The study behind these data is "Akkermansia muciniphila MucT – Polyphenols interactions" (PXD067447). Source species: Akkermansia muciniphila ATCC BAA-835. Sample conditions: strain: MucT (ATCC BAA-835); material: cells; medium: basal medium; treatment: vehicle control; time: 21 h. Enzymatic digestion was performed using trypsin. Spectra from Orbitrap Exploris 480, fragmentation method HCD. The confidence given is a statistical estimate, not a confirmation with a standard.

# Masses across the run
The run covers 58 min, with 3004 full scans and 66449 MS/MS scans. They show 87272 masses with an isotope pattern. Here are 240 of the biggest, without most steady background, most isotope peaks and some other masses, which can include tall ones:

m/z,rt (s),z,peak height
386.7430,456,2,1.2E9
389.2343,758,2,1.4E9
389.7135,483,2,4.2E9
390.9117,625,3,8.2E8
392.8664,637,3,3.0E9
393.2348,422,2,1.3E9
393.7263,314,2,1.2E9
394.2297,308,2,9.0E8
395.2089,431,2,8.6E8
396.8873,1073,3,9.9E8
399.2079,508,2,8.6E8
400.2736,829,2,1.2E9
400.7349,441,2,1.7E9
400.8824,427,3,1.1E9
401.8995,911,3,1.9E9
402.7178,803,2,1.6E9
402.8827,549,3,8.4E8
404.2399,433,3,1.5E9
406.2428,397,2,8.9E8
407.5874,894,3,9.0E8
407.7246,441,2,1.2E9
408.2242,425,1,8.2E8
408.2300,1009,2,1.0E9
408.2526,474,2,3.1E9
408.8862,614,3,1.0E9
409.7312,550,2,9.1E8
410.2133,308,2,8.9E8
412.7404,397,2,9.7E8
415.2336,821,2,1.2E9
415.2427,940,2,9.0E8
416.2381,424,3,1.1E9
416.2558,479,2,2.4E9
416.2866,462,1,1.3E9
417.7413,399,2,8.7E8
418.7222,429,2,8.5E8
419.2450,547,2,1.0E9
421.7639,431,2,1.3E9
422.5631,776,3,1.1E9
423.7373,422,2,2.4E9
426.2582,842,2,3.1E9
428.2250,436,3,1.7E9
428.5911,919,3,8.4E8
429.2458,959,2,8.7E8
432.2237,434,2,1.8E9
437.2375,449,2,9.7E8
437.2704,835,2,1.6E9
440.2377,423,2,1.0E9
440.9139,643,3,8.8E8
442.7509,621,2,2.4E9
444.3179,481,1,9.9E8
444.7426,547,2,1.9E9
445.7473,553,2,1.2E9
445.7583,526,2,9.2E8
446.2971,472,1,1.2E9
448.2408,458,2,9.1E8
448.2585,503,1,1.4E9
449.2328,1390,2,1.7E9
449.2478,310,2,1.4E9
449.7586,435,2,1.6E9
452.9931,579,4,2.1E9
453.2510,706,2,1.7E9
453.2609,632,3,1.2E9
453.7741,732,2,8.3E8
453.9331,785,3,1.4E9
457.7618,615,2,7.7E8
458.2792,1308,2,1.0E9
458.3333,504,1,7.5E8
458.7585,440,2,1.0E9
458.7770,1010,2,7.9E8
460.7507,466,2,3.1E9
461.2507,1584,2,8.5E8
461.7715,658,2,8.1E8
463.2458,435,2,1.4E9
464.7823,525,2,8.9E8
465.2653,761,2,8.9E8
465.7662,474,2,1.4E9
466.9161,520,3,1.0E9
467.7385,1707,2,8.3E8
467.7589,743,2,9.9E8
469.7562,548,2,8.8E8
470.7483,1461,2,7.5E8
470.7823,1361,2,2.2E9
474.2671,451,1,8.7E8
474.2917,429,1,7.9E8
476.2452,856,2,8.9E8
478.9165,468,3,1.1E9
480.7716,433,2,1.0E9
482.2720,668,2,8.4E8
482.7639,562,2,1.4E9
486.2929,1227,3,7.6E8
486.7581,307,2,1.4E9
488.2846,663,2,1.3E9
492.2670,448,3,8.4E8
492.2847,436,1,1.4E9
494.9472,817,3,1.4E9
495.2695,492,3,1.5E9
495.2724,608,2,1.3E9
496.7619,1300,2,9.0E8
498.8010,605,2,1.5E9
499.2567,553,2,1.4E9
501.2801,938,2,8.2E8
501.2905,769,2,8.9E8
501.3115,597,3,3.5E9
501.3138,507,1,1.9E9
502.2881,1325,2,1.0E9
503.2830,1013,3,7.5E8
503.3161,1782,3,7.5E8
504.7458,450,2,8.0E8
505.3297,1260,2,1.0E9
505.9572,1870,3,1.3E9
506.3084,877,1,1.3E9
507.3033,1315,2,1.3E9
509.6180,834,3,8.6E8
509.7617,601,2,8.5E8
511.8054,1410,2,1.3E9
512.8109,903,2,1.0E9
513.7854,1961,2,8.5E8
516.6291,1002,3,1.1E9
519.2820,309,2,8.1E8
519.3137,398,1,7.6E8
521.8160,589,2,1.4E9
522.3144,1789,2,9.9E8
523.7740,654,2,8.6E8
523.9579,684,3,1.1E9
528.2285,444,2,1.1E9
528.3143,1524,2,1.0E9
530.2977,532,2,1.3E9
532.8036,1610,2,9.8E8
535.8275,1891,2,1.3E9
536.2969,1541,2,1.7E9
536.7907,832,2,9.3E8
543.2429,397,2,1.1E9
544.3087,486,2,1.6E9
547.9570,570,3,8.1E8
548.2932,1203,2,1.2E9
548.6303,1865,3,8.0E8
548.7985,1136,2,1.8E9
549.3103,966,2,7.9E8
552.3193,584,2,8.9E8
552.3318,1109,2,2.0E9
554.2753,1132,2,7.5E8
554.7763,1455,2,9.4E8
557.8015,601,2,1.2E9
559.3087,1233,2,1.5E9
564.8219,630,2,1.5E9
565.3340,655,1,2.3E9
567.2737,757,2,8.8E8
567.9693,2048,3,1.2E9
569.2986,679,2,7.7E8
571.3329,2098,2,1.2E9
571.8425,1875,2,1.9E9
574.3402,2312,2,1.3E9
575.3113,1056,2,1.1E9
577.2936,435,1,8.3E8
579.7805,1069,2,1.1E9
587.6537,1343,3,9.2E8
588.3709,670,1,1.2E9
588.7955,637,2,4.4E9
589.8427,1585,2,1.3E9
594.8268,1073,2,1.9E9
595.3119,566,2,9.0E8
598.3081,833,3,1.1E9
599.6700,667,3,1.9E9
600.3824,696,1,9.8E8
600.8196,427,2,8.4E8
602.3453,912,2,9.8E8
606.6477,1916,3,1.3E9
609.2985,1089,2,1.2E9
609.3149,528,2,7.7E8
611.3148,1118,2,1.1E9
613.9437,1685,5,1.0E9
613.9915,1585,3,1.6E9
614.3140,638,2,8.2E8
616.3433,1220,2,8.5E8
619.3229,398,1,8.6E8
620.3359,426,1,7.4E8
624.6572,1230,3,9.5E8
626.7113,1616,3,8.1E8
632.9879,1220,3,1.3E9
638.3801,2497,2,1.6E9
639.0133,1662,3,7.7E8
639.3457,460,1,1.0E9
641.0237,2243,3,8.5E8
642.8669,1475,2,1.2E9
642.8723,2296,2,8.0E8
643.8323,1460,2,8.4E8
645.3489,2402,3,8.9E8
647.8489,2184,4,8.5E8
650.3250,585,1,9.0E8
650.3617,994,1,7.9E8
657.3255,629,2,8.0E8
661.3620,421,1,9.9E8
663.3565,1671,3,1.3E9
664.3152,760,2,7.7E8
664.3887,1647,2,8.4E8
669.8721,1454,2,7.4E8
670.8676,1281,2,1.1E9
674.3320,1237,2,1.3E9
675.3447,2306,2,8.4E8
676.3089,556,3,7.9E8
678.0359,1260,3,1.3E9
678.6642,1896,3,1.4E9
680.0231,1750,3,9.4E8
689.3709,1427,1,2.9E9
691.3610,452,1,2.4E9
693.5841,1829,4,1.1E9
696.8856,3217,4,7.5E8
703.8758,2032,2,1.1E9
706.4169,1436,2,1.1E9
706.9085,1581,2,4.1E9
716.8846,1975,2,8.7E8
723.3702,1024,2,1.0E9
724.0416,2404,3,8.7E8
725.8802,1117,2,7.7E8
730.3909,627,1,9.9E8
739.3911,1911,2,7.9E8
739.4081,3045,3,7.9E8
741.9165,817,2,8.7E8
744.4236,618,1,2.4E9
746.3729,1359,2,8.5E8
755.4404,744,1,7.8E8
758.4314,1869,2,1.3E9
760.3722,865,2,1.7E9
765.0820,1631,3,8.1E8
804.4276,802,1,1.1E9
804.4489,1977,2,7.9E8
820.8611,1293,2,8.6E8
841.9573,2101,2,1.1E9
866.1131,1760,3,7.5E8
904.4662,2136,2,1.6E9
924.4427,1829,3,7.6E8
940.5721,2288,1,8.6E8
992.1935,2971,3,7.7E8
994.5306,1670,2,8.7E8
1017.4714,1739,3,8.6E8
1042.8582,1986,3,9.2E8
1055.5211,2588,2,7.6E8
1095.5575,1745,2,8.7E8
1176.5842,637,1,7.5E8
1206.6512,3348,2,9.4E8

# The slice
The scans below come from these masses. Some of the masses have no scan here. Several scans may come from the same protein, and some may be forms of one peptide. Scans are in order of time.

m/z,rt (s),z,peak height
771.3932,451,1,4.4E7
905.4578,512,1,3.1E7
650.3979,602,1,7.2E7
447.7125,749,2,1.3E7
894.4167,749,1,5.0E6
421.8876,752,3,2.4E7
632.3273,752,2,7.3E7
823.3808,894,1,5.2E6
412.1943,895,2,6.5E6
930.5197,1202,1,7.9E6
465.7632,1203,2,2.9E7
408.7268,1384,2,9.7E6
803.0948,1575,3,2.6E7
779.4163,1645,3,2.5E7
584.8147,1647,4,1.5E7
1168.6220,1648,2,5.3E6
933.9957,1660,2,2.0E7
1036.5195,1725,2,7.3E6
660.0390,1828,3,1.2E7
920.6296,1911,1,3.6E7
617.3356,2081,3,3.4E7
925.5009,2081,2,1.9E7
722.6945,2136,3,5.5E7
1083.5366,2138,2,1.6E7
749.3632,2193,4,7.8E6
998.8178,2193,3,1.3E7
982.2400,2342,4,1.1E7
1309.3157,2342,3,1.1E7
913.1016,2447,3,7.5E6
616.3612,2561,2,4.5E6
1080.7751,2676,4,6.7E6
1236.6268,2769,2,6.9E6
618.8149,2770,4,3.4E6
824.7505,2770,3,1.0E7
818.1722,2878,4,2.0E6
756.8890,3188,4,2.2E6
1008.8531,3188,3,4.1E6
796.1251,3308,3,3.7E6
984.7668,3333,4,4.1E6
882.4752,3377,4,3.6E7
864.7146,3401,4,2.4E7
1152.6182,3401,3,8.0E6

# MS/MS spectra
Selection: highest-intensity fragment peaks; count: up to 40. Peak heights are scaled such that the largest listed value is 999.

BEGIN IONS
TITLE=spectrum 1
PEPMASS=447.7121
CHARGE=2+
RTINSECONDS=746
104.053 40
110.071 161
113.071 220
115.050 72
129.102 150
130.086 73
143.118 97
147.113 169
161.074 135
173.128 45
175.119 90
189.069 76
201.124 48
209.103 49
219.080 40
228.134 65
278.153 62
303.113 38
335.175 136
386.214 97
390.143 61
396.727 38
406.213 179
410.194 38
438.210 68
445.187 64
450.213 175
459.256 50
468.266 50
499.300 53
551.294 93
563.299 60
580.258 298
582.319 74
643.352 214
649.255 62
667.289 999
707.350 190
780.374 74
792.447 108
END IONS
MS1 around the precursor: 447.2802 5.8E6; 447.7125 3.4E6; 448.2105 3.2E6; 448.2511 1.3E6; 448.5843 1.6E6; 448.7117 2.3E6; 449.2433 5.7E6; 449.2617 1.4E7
Fragment matches: 104.053 immonium M, 115.050 b2+, 129.102 y1-H2O+, 130.086 y1-NH3+, 147.113 y1+, 161.074 internal GM-CO, 173.128 internal LS-CO, 189.069 internal GM, 201.124 internal LS, 228.134 b3+, 278.153 y2+, 303.113 internal C[Propionamide]AG, 335.175 y3+, 390.143 internal SC[Propionamide]AG, 406.213 y4+, 410.194 y8-H2O++, 580.258 y5+, 667.289 y6+, 780.374 y7+
Suggested sequence: GGLSC[Propionamide]AGMK (90%)
Source protein: ATP synthase subunit beta (atpD, B2UNX4)

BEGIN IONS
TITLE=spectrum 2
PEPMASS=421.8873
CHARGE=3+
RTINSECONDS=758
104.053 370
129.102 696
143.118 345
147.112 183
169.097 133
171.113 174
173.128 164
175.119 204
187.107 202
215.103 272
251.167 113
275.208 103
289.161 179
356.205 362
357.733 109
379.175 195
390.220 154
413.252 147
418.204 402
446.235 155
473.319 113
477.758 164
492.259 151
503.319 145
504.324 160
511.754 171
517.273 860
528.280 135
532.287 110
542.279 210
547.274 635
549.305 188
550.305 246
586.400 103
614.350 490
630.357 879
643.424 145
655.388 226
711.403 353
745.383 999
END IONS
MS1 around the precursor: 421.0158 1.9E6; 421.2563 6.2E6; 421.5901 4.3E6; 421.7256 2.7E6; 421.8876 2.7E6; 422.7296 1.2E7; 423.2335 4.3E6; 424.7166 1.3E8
Fragment matches: 104.053 immonium M, 143.118 a2+, 171.113 b2+, 175.119 y1+, 251.167 y4++, 446.235 y8++, 511.754 y9++, 547.274 y10++
Suggested sequence: AVAMSSTDGLRR (90%)
Source protein: ATP synthase subunit beta (atpD, B2UNX4)
Likely interfering peptide: VDIVENR (2+, m/z 422.73): 215.103 b2+, 289.161 y2+, 418.204 y3+, 517.273 y4+, 630.357 y5+, 745.383 y6+

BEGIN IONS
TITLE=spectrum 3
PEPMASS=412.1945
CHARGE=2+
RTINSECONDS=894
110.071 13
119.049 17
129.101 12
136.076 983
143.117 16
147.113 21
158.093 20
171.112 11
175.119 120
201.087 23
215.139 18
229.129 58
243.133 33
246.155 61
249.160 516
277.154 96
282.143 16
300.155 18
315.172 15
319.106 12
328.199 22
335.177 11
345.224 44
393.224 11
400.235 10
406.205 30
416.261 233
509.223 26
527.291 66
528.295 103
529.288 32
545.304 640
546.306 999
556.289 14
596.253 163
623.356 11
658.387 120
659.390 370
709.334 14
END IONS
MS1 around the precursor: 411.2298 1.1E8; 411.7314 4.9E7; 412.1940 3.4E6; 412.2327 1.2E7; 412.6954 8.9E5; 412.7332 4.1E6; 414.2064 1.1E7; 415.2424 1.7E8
Relative to scan 1, this peptide measures about 71.04 Da lighter. The peaks in common include that scan's y1+, y3+ and y4+. Moved by the same mass: that scan's y5+ to 509.223, y6+ to 596.253, y7+ to 709.334.
Fragment matches: 129.101 y1-H2O+, 147.113 y1+, 315.172 b4+, 335.177 y3+, 406.205 y4+, 509.223 y5+, 596.253 y6+, 709.334 y7+
Suggested sequence: GGLSCAGMK (90%)
Source protein: ATP synthase subunit beta (atpD, B2UNX4)

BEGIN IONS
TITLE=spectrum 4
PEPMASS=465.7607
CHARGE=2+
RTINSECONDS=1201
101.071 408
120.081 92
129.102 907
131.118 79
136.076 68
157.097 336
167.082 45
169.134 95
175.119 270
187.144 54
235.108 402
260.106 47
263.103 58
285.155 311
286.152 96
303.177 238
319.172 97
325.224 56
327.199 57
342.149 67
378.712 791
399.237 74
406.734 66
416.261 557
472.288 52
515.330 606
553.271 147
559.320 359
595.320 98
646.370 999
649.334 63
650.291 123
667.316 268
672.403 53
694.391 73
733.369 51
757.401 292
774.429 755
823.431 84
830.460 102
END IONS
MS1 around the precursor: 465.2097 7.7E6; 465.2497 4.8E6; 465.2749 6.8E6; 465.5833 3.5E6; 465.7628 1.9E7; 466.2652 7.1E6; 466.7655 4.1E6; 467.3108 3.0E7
Fragment matches: 101.071 immonium Q, 129.102 a2+, 157.097 b2+, 175.119 y1+, 260.106 internal QM, 285.155 b3+, 286.152 y2-NH3+, 303.177 y2+, 399.237 y3-NH3+, 416.261 y3+, 515.330 y4+, 646.370 y5+, 757.401 y6-NH3+, 774.429 y6+
Suggested sequence: GVQMVLQR (90%)
Source protein: ATP synthase subunit beta (atpD, B2UNX4)

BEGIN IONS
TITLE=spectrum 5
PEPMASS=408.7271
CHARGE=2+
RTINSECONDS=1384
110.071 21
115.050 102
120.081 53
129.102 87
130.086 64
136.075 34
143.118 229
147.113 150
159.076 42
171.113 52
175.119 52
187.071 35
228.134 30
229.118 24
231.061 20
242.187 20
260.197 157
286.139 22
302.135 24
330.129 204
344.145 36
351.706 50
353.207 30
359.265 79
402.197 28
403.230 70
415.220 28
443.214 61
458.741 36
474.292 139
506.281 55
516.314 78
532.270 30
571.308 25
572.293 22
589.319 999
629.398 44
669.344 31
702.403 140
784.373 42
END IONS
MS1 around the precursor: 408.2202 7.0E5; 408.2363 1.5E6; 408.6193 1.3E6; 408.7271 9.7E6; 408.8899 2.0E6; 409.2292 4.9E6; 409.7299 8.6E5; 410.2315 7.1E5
Fragment matches: 115.050 b2+, 129.102 y1-H2O+, 130.086 y1-NH3+, 143.118 internal GI-CO, 147.113 y1+, 171.113 internal GI, 228.134 b3+, 229.118 internal ID, 231.061 internal DD, 242.187 y2-H2O+, 260.197 y2+, 286.139 internal GID, 330.129 internal DDV, 344.145 internal IDD, 351.706 y6++, 359.265 y3+, 443.214 internal IDDV, 474.292 y4+, 571.308 y5-H2O+, 572.293 y5-NH3+, 589.319 y5+, 702.403 y6+
Suggested sequence: GGIDDVLK (99%)
Source protein: ATP synthase subunit beta (atpD, B2UNX4)

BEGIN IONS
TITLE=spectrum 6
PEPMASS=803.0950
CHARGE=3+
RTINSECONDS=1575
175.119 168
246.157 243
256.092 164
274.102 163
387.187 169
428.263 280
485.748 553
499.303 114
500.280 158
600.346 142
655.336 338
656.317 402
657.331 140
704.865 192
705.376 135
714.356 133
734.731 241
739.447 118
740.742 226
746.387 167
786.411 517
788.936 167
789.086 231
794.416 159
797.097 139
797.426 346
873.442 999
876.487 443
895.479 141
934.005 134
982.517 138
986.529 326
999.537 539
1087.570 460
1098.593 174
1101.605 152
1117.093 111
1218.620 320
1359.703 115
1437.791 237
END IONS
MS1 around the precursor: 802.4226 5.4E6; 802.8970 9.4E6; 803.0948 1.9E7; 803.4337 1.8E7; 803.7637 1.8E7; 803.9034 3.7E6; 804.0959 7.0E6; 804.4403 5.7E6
Fragment matches: 175.119 y1+, 256.092 internal DTG-H2O, 274.102 internal DTG, 485.748 b9++, 500.280 y9++, 655.336 b12++, 656.317 b6+, 704.865 b13++, 746.387 y6+, 788.936 y14-NH3++, 794.416 b15-NH3++, 797.097 parent-H2O+++, 797.426 parent-NH3+++, 876.487 y16++, 895.479 b17++, 934.005 y17++, 982.517 y9-NH3+, 999.537 y9+, 1098.593 y10+, 1101.605 y20-NH3++, 1117.093 b21++, 1437.791 y13+
Suggested sequence: GMPVRDTGRPIEVPVGQC[Propionamide]VLGR (35%)
Source protein: ATP synthase subunit beta (atpD, B2UNX4), if the peptide is right

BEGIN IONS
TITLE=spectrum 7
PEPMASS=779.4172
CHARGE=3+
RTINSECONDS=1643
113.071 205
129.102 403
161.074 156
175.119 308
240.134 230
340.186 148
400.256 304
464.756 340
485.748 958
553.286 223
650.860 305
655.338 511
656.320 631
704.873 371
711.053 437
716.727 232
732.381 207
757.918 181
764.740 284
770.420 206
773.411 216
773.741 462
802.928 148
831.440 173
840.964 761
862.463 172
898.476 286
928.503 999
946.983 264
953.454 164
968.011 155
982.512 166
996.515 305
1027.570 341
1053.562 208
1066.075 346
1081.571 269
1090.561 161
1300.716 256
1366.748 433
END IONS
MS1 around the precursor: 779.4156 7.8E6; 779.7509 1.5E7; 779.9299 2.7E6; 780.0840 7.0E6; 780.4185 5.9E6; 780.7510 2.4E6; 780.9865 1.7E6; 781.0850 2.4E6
Fragment matches: 161.074 a2+, 175.119 y1+, 340.186 internal PIE, 464.756 y9++, 485.748 b9++, 655.338 b12++, 656.320 b6+, 704.873 b13++, 716.727 y20+++, 732.381 y7+, 773.411 parent-H2O+++, 773.741 parent-NH3+++, 802.928 b15++, 831.440 y8+, 840.964 y16++, 898.476 y17++, 928.503 y9+, 946.983 b18++, 953.454 b9-NH3+, 968.011 y18-NH3++, 996.515 b19++, 1027.570 y10+, 1066.075 y20-NH3++, 1081.571 b21++, 1366.748 y13+
Suggested sequence: GMPVRDTGRPIEVPVGQCVLGR (90%)
Source protein: ATP synthase subunit beta (atpD, B2UNX4)

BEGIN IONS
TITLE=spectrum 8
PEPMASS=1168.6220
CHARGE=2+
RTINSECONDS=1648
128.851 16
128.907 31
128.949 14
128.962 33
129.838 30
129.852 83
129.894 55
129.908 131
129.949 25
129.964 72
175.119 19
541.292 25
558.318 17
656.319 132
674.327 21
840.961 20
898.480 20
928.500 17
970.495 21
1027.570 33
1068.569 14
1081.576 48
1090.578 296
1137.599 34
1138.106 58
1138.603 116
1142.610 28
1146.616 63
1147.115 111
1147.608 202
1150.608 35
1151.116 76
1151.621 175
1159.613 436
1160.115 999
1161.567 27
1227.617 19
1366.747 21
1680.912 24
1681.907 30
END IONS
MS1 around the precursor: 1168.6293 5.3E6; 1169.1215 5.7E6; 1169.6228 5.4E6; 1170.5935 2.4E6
Same neutral mass as scan 7, in a different charge state and at about the same time. The peaks in common include scan 7's b6+, b21++, y1+, y9+, y10+, y13+, y16++ and y17++.
Fragment matches: 175.119 y1+, 541.292 b5+, 656.319 b6+, 840.961 y16++, 898.480 y17++, 928.500 y9+, 970.495 b9+, 1027.570 y10+, 1081.576 b21++, 1138.603 y11-H2O+, 1159.613 parent-H2O++, 1160.115 parent-NH3++, 1366.747 y13+, 1680.912 y16+, 1681.907 y16+ iso1
Suggested sequence: GMPVRDTGRPIEVPVGQCVLGR (90%)
Source protein: ATP synthase subunit beta (atpD, B2UNX4)

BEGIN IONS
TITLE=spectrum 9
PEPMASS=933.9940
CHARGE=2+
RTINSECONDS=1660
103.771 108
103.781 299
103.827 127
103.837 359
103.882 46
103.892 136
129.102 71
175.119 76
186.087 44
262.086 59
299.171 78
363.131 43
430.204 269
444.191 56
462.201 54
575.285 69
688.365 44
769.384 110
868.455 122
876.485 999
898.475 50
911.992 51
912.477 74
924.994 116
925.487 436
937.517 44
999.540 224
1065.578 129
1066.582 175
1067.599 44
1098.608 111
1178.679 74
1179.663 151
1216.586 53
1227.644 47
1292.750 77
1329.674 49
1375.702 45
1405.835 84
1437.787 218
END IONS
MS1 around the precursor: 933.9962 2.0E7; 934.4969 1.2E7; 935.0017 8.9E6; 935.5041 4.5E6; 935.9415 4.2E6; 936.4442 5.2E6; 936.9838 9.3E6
Fragment matches: 175.119 y1+, 186.087 internal GQ, 430.204 b4+, 769.384 b7+, 868.455 b8+, 876.485 y16++, 924.994 parent-H2O++, 925.487 parent-NH3++, 999.540 y9+, 1098.608 y10+, 1227.644 y11+, 1437.787 y13+
Suggested sequence: DTGRPIEVPVGQC[Propionamide]VLGR (35%)
Source protein: ATP synthase subunit beta (atpD, B2UNX4), if the peptide is right

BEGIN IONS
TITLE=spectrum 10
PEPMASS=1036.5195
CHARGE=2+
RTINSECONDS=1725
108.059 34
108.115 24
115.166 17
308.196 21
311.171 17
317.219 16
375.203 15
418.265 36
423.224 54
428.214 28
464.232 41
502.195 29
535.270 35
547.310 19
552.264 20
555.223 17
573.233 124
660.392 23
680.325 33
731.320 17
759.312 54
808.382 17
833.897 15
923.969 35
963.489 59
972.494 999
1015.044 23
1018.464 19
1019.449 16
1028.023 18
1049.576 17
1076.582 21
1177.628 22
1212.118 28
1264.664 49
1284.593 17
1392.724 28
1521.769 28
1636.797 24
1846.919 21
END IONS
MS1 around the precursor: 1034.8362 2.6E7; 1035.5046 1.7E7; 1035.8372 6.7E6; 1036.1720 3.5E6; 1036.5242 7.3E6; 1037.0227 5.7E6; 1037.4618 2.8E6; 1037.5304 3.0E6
Fragment matches: 308.196 internal PPL, 317.219 y3+, 418.265 y4+, 423.224 internal PPLD, 547.310 y5+, 552.264 internal PPLDE, 660.392 y6+, 680.325 b7+, 808.382 b8+, 923.969 y17++, 963.489 y18-H2O++, 972.494 y18++, 1028.023 parent-NH3++, 1076.582 y10+, 1177.628 y11+, 1264.664 y12+, 1392.724 y13+, 1521.769 y14+, 1636.797 y15+, 1846.919 y17+
Suggested sequence: GAPPLDEQSTSTEVLETGIK (99%)
Source protein: ATP synthase subunit beta (atpD, B2UNX4)

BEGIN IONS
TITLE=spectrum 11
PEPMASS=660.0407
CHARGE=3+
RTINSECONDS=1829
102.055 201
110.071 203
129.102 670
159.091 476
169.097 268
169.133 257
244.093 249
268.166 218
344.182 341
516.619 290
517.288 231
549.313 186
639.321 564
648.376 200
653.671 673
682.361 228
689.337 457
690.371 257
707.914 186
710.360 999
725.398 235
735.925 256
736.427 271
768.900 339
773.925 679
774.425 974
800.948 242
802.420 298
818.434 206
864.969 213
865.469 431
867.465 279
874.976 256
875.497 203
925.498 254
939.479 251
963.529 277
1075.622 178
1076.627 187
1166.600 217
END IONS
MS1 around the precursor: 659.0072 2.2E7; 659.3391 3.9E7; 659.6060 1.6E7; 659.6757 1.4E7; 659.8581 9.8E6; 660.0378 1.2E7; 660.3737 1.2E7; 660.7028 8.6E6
Fragment matches: 102.055 immonium E, 110.071 immonium H, 159.091 immonium W, 517.288 y4+, 639.321 y11-NH3++, 689.337 y6+, 768.900 y13++, 802.420 y7+, 818.434 y14++, 874.976 y15++, 925.498 y16++, 939.479 y8+
Suggested sequence: KTLVLEVQQHIGDGWVR (90%)
Source protein: ATP synthase subunit beta (atpD, B2UNX4)

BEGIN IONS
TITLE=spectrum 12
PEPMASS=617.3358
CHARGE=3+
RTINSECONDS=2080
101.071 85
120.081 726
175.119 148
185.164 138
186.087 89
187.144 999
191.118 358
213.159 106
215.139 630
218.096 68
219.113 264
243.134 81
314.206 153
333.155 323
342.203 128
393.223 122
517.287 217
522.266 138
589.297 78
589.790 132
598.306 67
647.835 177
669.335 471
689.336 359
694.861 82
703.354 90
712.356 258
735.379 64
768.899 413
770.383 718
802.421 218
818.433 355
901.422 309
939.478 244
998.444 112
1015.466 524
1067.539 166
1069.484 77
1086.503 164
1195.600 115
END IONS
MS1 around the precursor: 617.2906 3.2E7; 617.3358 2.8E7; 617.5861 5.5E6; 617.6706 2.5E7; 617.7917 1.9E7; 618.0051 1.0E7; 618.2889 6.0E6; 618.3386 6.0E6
Against scan 11, this peptide measures about 128.11 Da lighter. The peaks in common include scan 11's y4+, y6+, y7+, y8+, y13++ and y14++.
Fragment matches: 101.071 immonium Q, 175.119 y1+, 185.164 internal LV-CO, 187.144 a2+, 213.159 internal LV, 215.139 b2+, 243.134 internal LE, 314.206 b3+, 342.203 internal VLE, 517.287 y4+, 589.297 y10-H2O++, 589.790 y10-NH3++, 598.306 y10++, 647.835 y11++, 689.336 y6+, 703.354 y12-H2O++, 712.356 y12++, 768.899 y13++, 802.421 y7+, 818.433 y14++, 939.478 y8+, 1067.539 y9+, 1195.600 y10+
Suggested sequence: TLVLEVQQHIGDGWVR (99%)
Source protein: ATP synthase subunit beta (atpD, B2UNX4)
Likely interfering peptide: FANMTFEAFR (2+, m/z 617.29): 219.113 b2+, 333.155 b3+, 393.223 y3+, 522.266 y4+, 669.335 y5+, 770.383 y6+, 901.422 y7+, 1015.466 y8+, 1086.503 y9+

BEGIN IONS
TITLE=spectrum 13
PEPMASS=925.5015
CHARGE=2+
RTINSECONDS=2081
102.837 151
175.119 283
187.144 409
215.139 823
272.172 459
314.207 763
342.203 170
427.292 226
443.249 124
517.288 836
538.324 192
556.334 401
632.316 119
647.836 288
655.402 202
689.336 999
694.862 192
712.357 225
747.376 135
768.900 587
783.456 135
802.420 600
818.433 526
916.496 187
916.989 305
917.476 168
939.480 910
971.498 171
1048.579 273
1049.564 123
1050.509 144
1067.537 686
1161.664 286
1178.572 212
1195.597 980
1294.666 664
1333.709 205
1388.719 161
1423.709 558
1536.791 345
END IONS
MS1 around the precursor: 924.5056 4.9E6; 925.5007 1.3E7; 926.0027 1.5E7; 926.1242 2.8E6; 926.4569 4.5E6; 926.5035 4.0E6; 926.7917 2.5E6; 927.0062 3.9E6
Same neutral mass as scan 12, in a different charge state and at about the same time. The peaks in common include that scan's y7+, y8+, y9+, y10+, y11++, y12++, y13++ and y14++.
Fragment matches: 175.119 y1+, 187.144 a2+, 215.139 b2+, 314.207 b3+, 342.203 internal VLE, 427.292 b4+, 517.288 y4+, 538.324 b5-H2O+, 556.334 b5+, 632.316 y5+, 647.836 y11++, 655.402 b6+, 689.336 y6+, 712.357 y12++, 768.900 y13++, 783.456 b7+, 802.420 y7+, 818.433 y14++, 916.496 parent-H2O++, 916.989 parent-NH3++, 939.480 y8+, 1048.579 b9+, 1050.509 y9-NH3+, 1067.537 y9+, 1161.664 b10+, 1178.572 y10-NH3+, 1195.597 y10+, 1294.666 y11+, 1333.709 b12+, 1423.709 y12+, 1536.791 y13+
Suggested sequence: TLVLEVQQHIGDGWVR (99%)
Source protein: ATP synthase subunit beta (atpD, B2UNX4)

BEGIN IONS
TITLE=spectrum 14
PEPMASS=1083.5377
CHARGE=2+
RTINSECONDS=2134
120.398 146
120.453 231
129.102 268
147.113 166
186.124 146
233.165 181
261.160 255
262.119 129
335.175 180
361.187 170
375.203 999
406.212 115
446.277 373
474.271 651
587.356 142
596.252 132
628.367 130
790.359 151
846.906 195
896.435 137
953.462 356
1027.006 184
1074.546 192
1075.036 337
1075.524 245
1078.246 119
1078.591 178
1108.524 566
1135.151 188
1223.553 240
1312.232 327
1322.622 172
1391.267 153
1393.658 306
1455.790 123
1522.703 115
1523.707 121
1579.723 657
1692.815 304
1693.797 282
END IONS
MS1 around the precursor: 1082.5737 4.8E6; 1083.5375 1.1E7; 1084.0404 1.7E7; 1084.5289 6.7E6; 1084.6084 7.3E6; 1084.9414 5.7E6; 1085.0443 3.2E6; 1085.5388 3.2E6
Relative to scan 3, the neutral mass is about 1342.69 Da heavier. Shared peaks include scan 3's y1+, y3+, y4+ and y6+.
Fragment matches: 129.102 y1-H2O+, 147.113 y1+, 233.165 a2+, 261.160 b2+, 262.119 internal FN, 335.175 y3+, 361.187 internal FNV, 375.203 b3+, 406.212 y4+, 446.277 a4+, 474.271 b4+, 587.356 b5+, 596.252 y6+, 790.359 y16++, 846.906 y17++, 896.435 y18++, 953.462 y19++, 1027.006 y20++, 1108.524 y11+, 1223.553 y12+, 1322.622 y13+, 1393.658 y14+, 1522.703 y15+, 1523.707 y15+ iso1, 1579.723 y16+, 1692.815 y17+
Suggested sequence: IFNVLGEAVDERGGLSCAGMK (99%)
Source protein: ATP synthase subunit beta (atpD, B2UNX4)

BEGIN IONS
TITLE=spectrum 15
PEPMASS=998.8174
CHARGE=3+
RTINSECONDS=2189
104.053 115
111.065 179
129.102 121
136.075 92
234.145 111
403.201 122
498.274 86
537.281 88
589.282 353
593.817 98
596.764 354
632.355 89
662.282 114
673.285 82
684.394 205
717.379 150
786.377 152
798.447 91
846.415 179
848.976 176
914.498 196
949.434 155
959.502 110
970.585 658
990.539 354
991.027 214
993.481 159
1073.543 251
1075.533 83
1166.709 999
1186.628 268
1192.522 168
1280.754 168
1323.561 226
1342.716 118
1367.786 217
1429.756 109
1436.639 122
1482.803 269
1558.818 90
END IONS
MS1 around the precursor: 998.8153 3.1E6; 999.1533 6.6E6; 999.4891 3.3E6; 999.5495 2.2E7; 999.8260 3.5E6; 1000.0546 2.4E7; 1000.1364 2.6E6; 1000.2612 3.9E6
Fragment matches: 104.053 immonium M, 129.102 y1-H2O+, 136.075 immonium Y, 234.145 y2+, 537.281 y9++, 589.282 y5+, 593.817 y10++, 596.764 b10++, 662.282 b11++, 673.285 b6+, 717.379 y6+, 786.377 b7+, 846.415 y7+, 949.434 b8+, 959.502 y8+, 1073.543 y9+, 1186.628 y10+, 1192.522 b10+, 1323.561 b11+, 1342.716 y12+, 1429.756 y13+, 1436.639 b12+
Suggested sequence: TREGNDLYNEMIESGVINLEKPEESK (99%)
Source protein: ATP synthase subunit beta (atpD, B2UNX4)
Likely interfering peptide: GLMTLDSNPVPIKAALAMR (2+, m/z 999.55): 403.201 b4+, 632.355 y6+, 970.585 y9+, 1166.709 y11+, 1280.754 y12+, 1367.786 y13+, 1482.803 y14+

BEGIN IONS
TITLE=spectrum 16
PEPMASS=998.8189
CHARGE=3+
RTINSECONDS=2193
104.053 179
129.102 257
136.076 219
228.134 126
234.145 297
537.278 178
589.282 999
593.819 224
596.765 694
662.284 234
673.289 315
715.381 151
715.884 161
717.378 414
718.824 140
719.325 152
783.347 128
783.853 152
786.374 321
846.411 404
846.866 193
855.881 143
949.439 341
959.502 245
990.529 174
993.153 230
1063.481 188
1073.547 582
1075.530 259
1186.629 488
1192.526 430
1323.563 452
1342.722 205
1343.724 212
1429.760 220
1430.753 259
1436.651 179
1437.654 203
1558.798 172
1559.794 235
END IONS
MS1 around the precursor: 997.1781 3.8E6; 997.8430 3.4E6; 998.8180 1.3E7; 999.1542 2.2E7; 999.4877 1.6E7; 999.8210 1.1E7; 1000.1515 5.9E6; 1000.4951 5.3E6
Same precursor as scan 15 and at about the same time. The peaks in common include that scan's y6+, y8+, y9+, y9++, y10+, y10++, y12+ and y13+.
Fragment matches: 104.053 immonium M, 129.102 y1-H2O+, 136.076 immonium Y, 228.134 internal IN, 234.145 y2+, 537.278 y9++, 589.282 y5+, 593.819 y10++, 596.765 b10++, 662.284 b11++, 673.289 b6+, 715.381 y13++, 715.884 y13++ iso1, 717.378 y6+, 718.824 b12++, 719.325 b12++ iso1, 783.347 b13++, 783.853 b13++ iso1, 786.374 b7+, 846.866 b15-NH3++, 949.439 b8+, 959.502 y8+, 1063.481 b9+, 1073.547 y9+, 1186.629 y10+, 1192.526 b10+, 1323.563 b11+, 1342.722 y12+, 1343.724 y12+ iso1, 1429.760 y13+, 1430.753 y13+ iso1, 1436.651 b12+, 1437.654 b12+ iso1, 1558.798 y14+, 1559.794 y14+ iso1
Suggested sequence: TREGNDLYNEMIESGVINLEKPEESK (99%)
Source protein: ATP synthase subunit beta (atpD, B2UNX4)

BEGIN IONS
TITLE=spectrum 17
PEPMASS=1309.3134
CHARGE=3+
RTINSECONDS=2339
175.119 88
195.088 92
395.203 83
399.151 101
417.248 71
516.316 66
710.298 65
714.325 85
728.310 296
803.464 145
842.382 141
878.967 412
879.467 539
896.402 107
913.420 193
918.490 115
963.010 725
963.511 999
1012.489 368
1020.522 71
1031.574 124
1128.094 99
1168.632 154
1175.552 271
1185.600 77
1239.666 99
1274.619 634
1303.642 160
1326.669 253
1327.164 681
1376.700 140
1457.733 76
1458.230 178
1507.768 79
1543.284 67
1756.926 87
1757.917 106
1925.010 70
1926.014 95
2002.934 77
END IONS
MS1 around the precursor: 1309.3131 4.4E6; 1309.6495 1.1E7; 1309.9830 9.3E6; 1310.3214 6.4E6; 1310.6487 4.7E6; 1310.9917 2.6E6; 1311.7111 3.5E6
Fragment matches: 175.119 y1+, 195.088 b2+, 395.203 b4+, 399.151 internal PADD, 417.248 y3+, 516.316 y4+, 714.325 b7+, 803.464 y7+, 842.382 b8+, 878.967 y16++, 879.467 y16++ iso1, 913.420 b9+, 918.490 y8+, 963.010 y18++, 963.511 y18++ iso1, 1012.489 b10+, 1020.522 y19++, 1031.574 y9+, 1168.632 y10+, 1175.552 b11+, 1239.666 y11+, 1274.619 b12+, 1303.642 parent-NH3+++, 1326.669 y25++, 1327.164 y25++ iso1, 1457.733 y27++, 1458.230 y27++ iso1, 1756.926 y16+, 1757.917 y16+ iso1, 1925.010 y18+, 1926.014 y18+ iso1
Suggested sequence: HGSITSMQAVYVPADDLTDPAPATTFAHLDSTVVLER (99%)
Source protein: ATP synthase subunit beta (atpD, B2UNX4)

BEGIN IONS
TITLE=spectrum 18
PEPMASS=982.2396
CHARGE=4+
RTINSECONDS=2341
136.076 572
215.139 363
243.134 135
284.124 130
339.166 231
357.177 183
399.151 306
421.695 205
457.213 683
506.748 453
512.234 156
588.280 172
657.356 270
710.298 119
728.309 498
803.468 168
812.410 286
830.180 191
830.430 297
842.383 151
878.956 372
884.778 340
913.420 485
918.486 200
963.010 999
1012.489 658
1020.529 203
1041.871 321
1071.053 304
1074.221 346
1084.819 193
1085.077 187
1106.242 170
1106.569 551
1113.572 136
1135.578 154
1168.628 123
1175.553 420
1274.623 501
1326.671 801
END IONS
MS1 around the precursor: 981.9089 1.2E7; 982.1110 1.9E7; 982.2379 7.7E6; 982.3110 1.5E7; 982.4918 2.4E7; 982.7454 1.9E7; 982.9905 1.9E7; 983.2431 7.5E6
The same neutral mass as scan 17, in a different charge state and at about the same time. Shared peaks include that scan's b12+, y7+, y8+, y10+, y16++, y18++, y19++ and y25++.
Fragment matches: 136.076 immonium Y, 215.139 internal IT, 243.134 internal LE, 284.124 internal PAD, 399.151 internal PADD, 421.695 b8++, 457.213 b9++, 506.748 b10++, 512.234 internal PADDL, 588.280 b11++, 803.468 y7+, 830.430 y15++, 842.383 b8+, 878.956 y16++, 884.778 y25+++, 913.420 b9+, 918.486 y8+, 963.010 y18++, 1012.489 b10+, 1020.529 y19++, 1071.053 y20++, 1168.628 y10+, 1175.553 b11+, 1274.623 b12+, 1326.671 y25++
Suggested sequence: HGSITSMQAVYVPADDLTDPAPATTFAHLDSTVVLER (90%)
Source protein: ATP synthase subunit beta (atpD, B2UNX4)

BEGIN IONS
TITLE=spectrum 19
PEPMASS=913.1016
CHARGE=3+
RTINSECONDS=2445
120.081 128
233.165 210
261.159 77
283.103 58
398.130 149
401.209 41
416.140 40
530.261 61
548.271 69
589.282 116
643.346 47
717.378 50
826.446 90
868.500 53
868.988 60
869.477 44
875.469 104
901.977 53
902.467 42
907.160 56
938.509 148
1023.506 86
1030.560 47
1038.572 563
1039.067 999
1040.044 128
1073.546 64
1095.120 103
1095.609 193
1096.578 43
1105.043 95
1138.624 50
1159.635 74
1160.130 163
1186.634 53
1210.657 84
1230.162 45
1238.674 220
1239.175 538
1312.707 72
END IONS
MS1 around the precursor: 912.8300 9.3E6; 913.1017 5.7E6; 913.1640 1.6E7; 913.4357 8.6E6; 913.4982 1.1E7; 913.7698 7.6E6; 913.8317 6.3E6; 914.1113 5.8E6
Relative to scan 15, the neutral mass is about 257.15 Da lighter. Shared peaks include that scan's y5+, y6+, y9+ and y10+. Shifted by that mass: scan 15's b6+ to 416.140 (b4+ here).
Fragment matches: 283.103 b3-H2O+, 398.130 b4-H2O+, 416.140 b4+, 589.282 y5+, 643.346 y11++, 717.378 y6+, 1023.506 y18++, 1073.546 y9+, 1105.043 y19++, 1186.634 y10+
Suggested sequence: EGNDLYNEMIESGVINLEKPEESK (90%)
Source protein: ATP synthase subunit beta (atpD, B2UNX4)

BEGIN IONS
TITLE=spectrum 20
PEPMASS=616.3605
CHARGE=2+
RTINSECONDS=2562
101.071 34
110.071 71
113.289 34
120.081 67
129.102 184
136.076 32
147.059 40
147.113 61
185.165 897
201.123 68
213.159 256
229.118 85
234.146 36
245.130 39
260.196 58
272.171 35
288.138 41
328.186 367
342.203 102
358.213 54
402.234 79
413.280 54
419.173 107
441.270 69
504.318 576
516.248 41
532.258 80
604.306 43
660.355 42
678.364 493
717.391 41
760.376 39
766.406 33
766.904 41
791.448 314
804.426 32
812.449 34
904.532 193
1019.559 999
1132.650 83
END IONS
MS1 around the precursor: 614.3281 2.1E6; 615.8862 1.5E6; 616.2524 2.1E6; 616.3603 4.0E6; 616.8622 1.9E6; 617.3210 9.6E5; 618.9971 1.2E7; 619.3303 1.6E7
Fragment matches: 120.081 immonium F, 129.102 y1-H2O+, 147.113 y1+, 185.165 a2+, 201.123 internal ID-CO, 213.159 b2+, 229.118 internal ID, 245.130 internal PF, 260.196 y2+, 288.138 internal IC[Propionamide], 328.186 b3+, 342.203 internal IDL, 358.213 internal PFL, 419.173 internal C[Propionamide]PF, 441.270 b4+, 504.318 y4+, 516.248 internal DLIC[Propionamide], 532.258 internal IC[Propionamide]PF, 678.364 y5+, 791.448 y6+, 904.532 y7+, 1019.559 y8+, 1132.650 y9+
Suggested sequence: VIDLIC[Propionamide]PFLK (90%)
Source protein: ATP synthase subunit beta (atpD, B2UNX4)

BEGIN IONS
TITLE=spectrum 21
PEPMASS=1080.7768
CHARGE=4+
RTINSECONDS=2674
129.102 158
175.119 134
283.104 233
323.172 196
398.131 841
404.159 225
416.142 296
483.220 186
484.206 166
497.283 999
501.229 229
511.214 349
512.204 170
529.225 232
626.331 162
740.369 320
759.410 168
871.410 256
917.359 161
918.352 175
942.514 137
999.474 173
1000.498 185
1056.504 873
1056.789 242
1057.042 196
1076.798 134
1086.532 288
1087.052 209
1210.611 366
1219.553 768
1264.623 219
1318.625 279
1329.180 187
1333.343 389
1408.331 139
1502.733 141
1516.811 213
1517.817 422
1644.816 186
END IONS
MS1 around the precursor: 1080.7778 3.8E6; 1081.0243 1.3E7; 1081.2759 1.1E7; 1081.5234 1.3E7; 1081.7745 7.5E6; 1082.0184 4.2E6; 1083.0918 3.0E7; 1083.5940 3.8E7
Fragment matches: 175.119 y1+, 283.104 b3-H2O+, 323.172 internal PPGA, 398.131 b4-H2O+, 416.142 b4+, 497.283 y5+, 501.229 a5+, 511.214 b5-H2O+, 512.204 b5-NH3+, 529.225 b5+, 626.331 y6+, 740.369 y7+, 871.410 y8+, 917.359 b8-H2O+, 918.352 b8-NH3+, 999.474 y9+, 1086.532 y20++, 1219.553 y11+, 1264.623 y34+++, 1318.625 y12+, 1502.733 y14+
Suggested sequence: EGNDLYNEMIESGVINLEKPEESKVALVYGQMNEPPGAR (90%)
Source protein: ATP synthase subunit beta (atpD, B2UNX4)

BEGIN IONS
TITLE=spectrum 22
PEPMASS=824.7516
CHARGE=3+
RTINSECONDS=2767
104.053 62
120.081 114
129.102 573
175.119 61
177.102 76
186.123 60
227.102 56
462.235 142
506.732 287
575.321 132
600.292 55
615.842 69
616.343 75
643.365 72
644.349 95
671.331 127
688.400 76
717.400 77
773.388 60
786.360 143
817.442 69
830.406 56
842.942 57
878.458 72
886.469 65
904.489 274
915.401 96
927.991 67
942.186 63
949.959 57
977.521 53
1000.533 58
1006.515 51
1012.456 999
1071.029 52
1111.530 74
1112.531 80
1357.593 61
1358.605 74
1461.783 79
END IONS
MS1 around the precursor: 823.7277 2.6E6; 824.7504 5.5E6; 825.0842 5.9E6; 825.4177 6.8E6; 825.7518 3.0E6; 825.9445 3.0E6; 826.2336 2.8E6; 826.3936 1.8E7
Fragment matches: 104.053 immonium M, 120.081 immonium F, 175.119 y1+, 177.102 a2+, 186.123 internal GK, 227.102 internal PE, 462.235 b4+, 506.732 y8++, 575.321 b5+, 600.292 y4+, 615.842 b11++, 616.343 b11++ iso1, 671.331 y5+, 688.400 b6+, 786.360 y6+, 817.442 b7+, 915.401 y7+, 1012.456 y8+, 1111.530 y9+, 1112.531 y9+ iso1, 1357.593 y11+, 1358.605 y11+ iso1
Suggested sequence: GFKEILEGKLDMVPEDAFFMR (99%)
Source protein: ATP synthase subunit beta (atpD, B2UNX4)

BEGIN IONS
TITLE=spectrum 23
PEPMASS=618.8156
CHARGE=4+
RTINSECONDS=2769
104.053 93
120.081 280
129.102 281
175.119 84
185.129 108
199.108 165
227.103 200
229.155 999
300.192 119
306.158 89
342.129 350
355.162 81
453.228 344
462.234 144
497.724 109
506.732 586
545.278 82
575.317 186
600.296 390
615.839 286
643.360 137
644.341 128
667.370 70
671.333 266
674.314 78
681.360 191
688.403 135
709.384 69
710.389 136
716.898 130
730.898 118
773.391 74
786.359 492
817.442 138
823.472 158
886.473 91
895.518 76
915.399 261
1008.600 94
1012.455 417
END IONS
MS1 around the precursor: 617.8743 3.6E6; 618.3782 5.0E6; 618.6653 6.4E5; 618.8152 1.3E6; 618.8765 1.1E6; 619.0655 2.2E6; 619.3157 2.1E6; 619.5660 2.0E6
The same neutral mass as scan 22, in a different charge state and at about the same time. The peaks in common include that scan's b11++, y1+, y4+, y5+, y6+, y7+, y8+ and y8++.
Fragment matches: 104.053 immonium M, 120.081 immonium F, 175.119 y1+, 199.108 internal PE-CO, 227.103 internal PE, 306.158 y2+, 342.129 internal PED, 453.228 y3+, 462.234 b4+, 497.724 y8-H2O++, 506.732 y8++, 575.317 b5+, 600.296 y4+, 615.839 b11++, 671.333 y5+, 681.360 b12++, 688.403 b6+, 730.898 b13++, 786.359 y6+, 817.442 b7+, 915.399 y7+, 1012.455 y8+
Suggested sequence: GFKEILEGKLDMVPEDAFFMR (99%)
Source protein: ATP synthase subunit beta (atpD, B2UNX4)

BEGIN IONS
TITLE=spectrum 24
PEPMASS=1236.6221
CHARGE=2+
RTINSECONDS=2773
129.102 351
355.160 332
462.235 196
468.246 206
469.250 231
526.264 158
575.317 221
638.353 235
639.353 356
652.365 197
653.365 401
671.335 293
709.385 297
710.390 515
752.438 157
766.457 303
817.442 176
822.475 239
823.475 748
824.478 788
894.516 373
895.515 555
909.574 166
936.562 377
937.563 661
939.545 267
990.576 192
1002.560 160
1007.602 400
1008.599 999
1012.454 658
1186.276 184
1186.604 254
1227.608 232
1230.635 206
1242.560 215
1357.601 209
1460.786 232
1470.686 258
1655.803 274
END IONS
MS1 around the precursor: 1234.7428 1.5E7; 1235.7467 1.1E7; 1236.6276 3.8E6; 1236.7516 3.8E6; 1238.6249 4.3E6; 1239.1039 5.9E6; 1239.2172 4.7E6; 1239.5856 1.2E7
Same neutral mass as scan 22, in a different charge state and at about the same time. Shared peaks include that scan's b4+, b5+, b7+, y5+, y8+ and y11+.
Fragment matches: 462.235 b4+, 575.317 b5+, 671.335 y5+, 817.442 b7+, 1002.560 b9+, 1012.454 y8+, 1227.608 parent-H2O++, 1242.560 y10+, 1357.601 y11+, 1460.786 b13+, 1470.686 y12+, 1655.803 y14+
Suggested sequence: GFKEILEGKLDMVPEDAFFMR (90%)
Source protein: ATP synthase subunit beta (atpD, B2UNX4)

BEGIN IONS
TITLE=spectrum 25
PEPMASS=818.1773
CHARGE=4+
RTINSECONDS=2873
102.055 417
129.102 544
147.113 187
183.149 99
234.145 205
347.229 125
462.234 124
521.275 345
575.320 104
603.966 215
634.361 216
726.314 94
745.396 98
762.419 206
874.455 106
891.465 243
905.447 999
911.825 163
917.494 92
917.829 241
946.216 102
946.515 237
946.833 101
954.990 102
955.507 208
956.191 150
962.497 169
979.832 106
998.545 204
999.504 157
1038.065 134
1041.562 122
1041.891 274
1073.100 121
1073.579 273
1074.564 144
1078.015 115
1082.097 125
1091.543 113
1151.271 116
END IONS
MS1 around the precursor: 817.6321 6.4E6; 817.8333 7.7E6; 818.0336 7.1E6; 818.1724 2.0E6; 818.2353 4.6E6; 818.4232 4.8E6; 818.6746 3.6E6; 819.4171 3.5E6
Compared with scan 23, this peptide measures about 797.45 Da heavier. Shared peaks include scan 23's b4+ and b5+. Moved by the same mass, divided by the ion's charge: that scan's y8++ to 905.447 (y16++ here).
Fragment matches: 102.055 immonium E, 129.102 y1-H2O+, 147.113 y1+, 462.234 b4+, 575.320 b5+, 603.966 y16+++, 874.455 b8+, 905.447 y16++, 954.990 y17++, 955.507 y9-NH3+, 979.832 y26+++, 1078.015 y19++
Suggested sequence: GFKEILEGKLDMVPEDAFFMRGGIDDVLK (90%)
Source protein: ATP synthase subunit beta (atpD, B2UNX4)

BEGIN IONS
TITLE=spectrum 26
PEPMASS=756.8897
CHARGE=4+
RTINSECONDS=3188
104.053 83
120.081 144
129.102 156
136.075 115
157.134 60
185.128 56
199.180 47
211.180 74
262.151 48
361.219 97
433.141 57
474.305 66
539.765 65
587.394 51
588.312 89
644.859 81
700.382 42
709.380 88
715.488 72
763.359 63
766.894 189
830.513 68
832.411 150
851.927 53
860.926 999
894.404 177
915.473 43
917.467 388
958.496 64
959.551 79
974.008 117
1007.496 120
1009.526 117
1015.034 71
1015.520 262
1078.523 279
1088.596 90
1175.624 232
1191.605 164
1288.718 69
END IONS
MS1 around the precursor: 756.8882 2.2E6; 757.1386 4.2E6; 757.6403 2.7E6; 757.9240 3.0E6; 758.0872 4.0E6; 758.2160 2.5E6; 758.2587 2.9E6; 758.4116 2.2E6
Fragment matches: 104.053 immonium M, 136.075 immonium Y, 157.134 internal IA-CO, 185.128 internal IA, 262.151 y2+, 361.219 y3+, 433.141 internal GMDE, 474.305 y4+, 539.765 b9++, 587.394 y5+, 588.312 y10++, 644.859 y11++, 700.382 y12-H2O++, 709.380 y12++, 715.488 y6+, 763.359 b6+, 766.894 y13++, 830.513 y7+, 832.411 y14++, 851.927 y15-H2O++, 860.926 y15++, 894.404 b7+, 917.467 y16++, 959.551 y8+, 974.008 y17++, 1007.496 b8+, 1009.526 y18++, 1078.523 b9+, 1088.596 y9+, 1175.624 y10+, 1191.605 b10+, 1288.718 y11+
Suggested sequence: YKDLQDMIAILGMDELSEEDKLIVSR (99%)
Source protein: ATP synthase subunit beta (atpD, B2UNX4)

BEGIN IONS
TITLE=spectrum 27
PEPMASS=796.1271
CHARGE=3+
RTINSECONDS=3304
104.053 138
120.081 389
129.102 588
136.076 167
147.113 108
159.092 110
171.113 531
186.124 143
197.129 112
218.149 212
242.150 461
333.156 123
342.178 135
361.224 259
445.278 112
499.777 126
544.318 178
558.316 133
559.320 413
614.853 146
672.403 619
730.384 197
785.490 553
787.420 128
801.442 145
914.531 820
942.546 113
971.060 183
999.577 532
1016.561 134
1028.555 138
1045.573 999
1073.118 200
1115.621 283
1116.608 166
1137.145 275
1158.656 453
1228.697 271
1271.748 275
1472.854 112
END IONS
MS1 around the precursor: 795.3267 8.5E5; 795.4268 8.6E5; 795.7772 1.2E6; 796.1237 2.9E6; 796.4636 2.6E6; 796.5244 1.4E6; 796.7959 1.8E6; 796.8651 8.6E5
Fragment matches: 104.053 immonium M, 120.081 immonium F, 129.102 y1-H2O+, 147.113 y1+, 171.113 b2+, 186.124 internal GK, 218.149 y2+, 242.150 b3+, 333.156 internal GAFG, 342.178 internal INN, 445.278 y4+, 499.777 b12-H2O++, 558.316 b13++, 559.320 y5+, 614.853 b14++, 672.403 y6+, 730.384 b9+, 785.490 y7+, 787.420 b10+, 801.442 b17++, 914.531 y8+, 942.546 y18++, 971.060 y19++, 999.577 y20++, 1016.561 b12+, 1028.555 b21++, 1045.573 y9+, 1073.118 y21++, 1115.621 b13+, 1137.145 y23++, 1158.656 y10+, 1228.697 b14+, 1271.748 y11+, 1472.854 b16+
Suggested sequence: IGAFGGAGVGKTVLIMELINNIAK (99%)
Source protein: ATP synthase subunit beta (atpD, B2UNX4)

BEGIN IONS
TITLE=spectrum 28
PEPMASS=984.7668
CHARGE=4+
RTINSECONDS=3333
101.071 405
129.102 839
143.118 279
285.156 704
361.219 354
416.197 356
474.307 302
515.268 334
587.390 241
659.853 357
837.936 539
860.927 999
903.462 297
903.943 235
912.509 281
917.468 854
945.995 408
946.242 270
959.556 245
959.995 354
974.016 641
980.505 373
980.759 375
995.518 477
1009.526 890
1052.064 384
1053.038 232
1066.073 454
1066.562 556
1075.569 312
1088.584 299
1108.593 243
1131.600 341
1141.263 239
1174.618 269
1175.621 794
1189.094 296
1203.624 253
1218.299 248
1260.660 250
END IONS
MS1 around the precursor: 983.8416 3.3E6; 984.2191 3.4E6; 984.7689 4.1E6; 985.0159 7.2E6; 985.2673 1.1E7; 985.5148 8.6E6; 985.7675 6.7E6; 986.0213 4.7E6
Relative to scan 26, the neutral mass is about 911.51 Da heavier. Shared peaks include that scan's y5+, y8+, y9+, y10+, y15++, y16++, y17++ and y18++. Moved by the same mass, divided by the ion's charge: scan 26's b9++ to 995.518 (b17++ here).
Fragment matches: 101.071 immonium Q, 129.102 a2+, 285.156 b3+, 361.219 y3+, 416.197 b4+, 474.307 y4+, 515.268 b5+, 587.390 y5+, 659.853 b11++, 837.936 b14++, 860.927 y15++, 903.462 b15++, 912.509 b8+, 917.468 y16++, 959.556 y8+, 959.995 b16++, 974.016 y17++, 980.505 parent-NH3++++, 980.759 parent-NH3++++ iso1, 995.518 b17++, 1009.526 y18++, 1052.064 b18++, 1066.073 y19++, 1075.569 b9+, 1088.584 y9+, 1108.593 b19++, 1131.600 y20++, 1141.263 y29+++, 1175.621 y10+, 1189.094 y21++, 1260.660 y32+++
Suggested sequence: GVQMVLQRYKDLQDMIAILGMDELSEEDKLIVSR (99%)
Source protein: ATP synthase subunit beta (atpD, B2UNX4)

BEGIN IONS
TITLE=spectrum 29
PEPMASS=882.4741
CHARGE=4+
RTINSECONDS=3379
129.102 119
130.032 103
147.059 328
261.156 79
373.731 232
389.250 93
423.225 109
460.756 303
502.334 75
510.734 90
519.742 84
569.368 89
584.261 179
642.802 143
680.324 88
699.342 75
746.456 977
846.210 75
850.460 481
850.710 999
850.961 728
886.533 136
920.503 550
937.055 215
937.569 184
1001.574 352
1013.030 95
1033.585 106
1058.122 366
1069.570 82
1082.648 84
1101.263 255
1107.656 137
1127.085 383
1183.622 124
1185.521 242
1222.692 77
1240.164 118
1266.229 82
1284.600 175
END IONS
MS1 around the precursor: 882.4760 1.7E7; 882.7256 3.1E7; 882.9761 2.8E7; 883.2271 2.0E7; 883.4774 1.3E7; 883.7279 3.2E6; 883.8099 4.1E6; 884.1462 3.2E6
Fragment matches: 129.102 y1-H2O+, 261.156 y3+, 373.731 y7++, 389.250 y4+, 423.225 internal PPLD, 460.756 y8++, 502.334 y5+, 680.324 b7+, 746.456 y7+, 850.460 y31++++, 850.710 y31++++ iso1, 850.961 y31++++ iso2, 886.533 y16++, 920.503 y8+, 937.055 y17++, 1001.574 y18++, 1033.585 y9+, 1058.122 y19++, 1101.263 y30+++, 1107.656 y20++, 1222.692 y22++
Suggested sequence: GAPPLDEQSTSTEVLETGIKVIDLIC[Propionamide]PFLKGGK (40%)
Source protein: ATP synthase subunit beta (atpD, B2UNX4), if the peptide is right

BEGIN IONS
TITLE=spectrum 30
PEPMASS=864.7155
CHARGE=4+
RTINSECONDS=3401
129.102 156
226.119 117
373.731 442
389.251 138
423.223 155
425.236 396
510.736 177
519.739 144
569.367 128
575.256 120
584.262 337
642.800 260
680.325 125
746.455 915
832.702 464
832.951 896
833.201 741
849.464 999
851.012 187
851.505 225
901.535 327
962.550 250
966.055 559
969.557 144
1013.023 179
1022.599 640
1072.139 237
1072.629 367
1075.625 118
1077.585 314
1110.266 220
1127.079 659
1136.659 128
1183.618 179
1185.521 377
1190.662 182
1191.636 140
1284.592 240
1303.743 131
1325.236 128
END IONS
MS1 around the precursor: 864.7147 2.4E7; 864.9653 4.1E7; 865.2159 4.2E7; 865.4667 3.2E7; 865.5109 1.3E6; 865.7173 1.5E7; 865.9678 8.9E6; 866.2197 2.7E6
Fragment matches: 129.102 y1-H2O+, 226.119 b3+, 373.731 y7++, 389.251 y4+, 423.223 internal PPLD, 425.236 y8++, 680.325 b7+, 746.455 y7+, 832.702 y31++++, 832.951 y31++++ iso1, 833.201 y31++++ iso2, 849.464 y8+, 851.012 y16++, 901.535 y17++, 962.550 y9+, 966.055 y18++, 1022.599 y19++, 1072.139 y20++, 1075.625 y10+, 1077.585 y30+++, 1136.659 y21++, 1190.662 y11+, 1303.743 y12+
Suggested sequence: GAPPLDEQSTSTEVLETGIKVIDLICPFLKGGK (90%)
Source protein: ATP synthase subunit beta (atpD, B2UNX4)

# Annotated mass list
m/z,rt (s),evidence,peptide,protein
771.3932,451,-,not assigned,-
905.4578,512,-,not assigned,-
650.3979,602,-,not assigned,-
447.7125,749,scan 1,GGLSC[Propionamide]AGMK,atpD
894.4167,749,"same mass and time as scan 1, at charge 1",GGLSC[Propionamide]AGMK,atpD
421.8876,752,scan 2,AVAMSSTDGLRR,atpD
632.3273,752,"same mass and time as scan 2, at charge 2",AVAMSSTDGLRR,atpD
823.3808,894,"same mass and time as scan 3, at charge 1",GGLSCAGMK,atpD
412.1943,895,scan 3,GGLSCAGMK,atpD
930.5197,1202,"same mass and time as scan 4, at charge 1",GVQMVLQR,atpD
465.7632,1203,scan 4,GVQMVLQR,atpD
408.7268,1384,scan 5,GGIDDVLK,atpD
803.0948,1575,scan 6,GMPVRDTGRPIEVPVGQC[Propionamide]VLGR (only a guess),"atpD, if the peptide is right"
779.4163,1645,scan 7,GMPVRDTGRPIEVPVGQCVLGR,atpD
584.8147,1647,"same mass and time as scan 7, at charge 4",GMPVRDTGRPIEVPVGQCVLGR,atpD
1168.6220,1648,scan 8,GMPVRDTGRPIEVPVGQCVLGR,atpD
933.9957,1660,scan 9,DTGRPIEVPVGQC[Propionamide]VLGR (only a guess),"atpD, if the peptide is right"
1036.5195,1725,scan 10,GAPPLDEQSTSTEVLETGIK,atpD
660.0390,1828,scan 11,KTLVLEVQQHIGDGWVR,atpD
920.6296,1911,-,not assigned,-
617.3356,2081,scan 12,TLVLEVQQHIGDGWVR,atpD
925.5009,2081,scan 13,TLVLEVQQHIGDGWVR,atpD
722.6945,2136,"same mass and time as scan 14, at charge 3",IFNVLGEAVDERGGLSCAGMK,atpD
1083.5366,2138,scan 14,IFNVLGEAVDERGGLSCAGMK,atpD
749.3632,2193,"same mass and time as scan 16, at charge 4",TREGNDLYNEMIESGVINLEKPEESK,atpD
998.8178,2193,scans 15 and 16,TREGNDLYNEMIESGVINLEKPEESK,atpD
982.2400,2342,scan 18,HGSITSMQAVYVPADDLTDPAPATTFAHLDSTVVLER,atpD
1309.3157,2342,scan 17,HGSITSMQAVYVPADDLTDPAPATTFAHLDSTVVLER,atpD
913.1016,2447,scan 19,EGNDLYNEMIESGVINLEKPEESK,atpD
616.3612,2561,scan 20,VIDLIC[Propionamide]PFLK,atpD
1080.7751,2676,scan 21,EGNDLYNEMIESGVINLEKPEESKVALVYGQMNEPPGAR,atpD
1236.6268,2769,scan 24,GFKEILEGKLDMVPEDAFFMR,atpD
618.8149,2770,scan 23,GFKEILEGKLDMVPEDAFFMR,atpD
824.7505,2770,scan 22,GFKEILEGKLDMVPEDAFFMR,atpD
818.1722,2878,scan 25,GFKEILEGKLDMVPEDAFFMRGGIDDVLK,atpD
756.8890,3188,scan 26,YKDLQDMIAILGMDELSEEDKLIVSR,atpD
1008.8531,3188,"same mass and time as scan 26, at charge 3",YKDLQDMIAILGMDELSEEDKLIVSR,atpD
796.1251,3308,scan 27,IGAFGGAGVGKTVLIMELINNIAK,atpD
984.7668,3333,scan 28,GVQMVLQRYKDLQDMIAILGMDELSEEDKLIVSR,atpD
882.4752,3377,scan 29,GAPPLDEQSTSTEVLETGIKVIDLIC[Propionamide]PFLKGGK (only a guess),"atpD, if the peptide is right"
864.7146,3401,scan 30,GAPPLDEQSTSTEVLETGIKVIDLICPFLKGGK,atpD
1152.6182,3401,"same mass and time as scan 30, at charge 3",GAPPLDEQSTSTEVLETGIKVIDLICPFLKGGK,atpD

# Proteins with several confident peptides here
- Scans 1, 2, 3, 4, 5, 7, 8, 10, 11, 12, 13, 14, 15, 16, 17, 18, 19, 20, 21, 22, 23, 24, 25, 26, 27, 28 and 30: 20 peptides of ATP synthase subunit beta (atpD, B2UNX4). These scans cover residues 44-115, 120-176, 191-231, 303-339, 375-408 and 442-470 of its 473 residues. Scans 6, 9 and 29 may belong here too.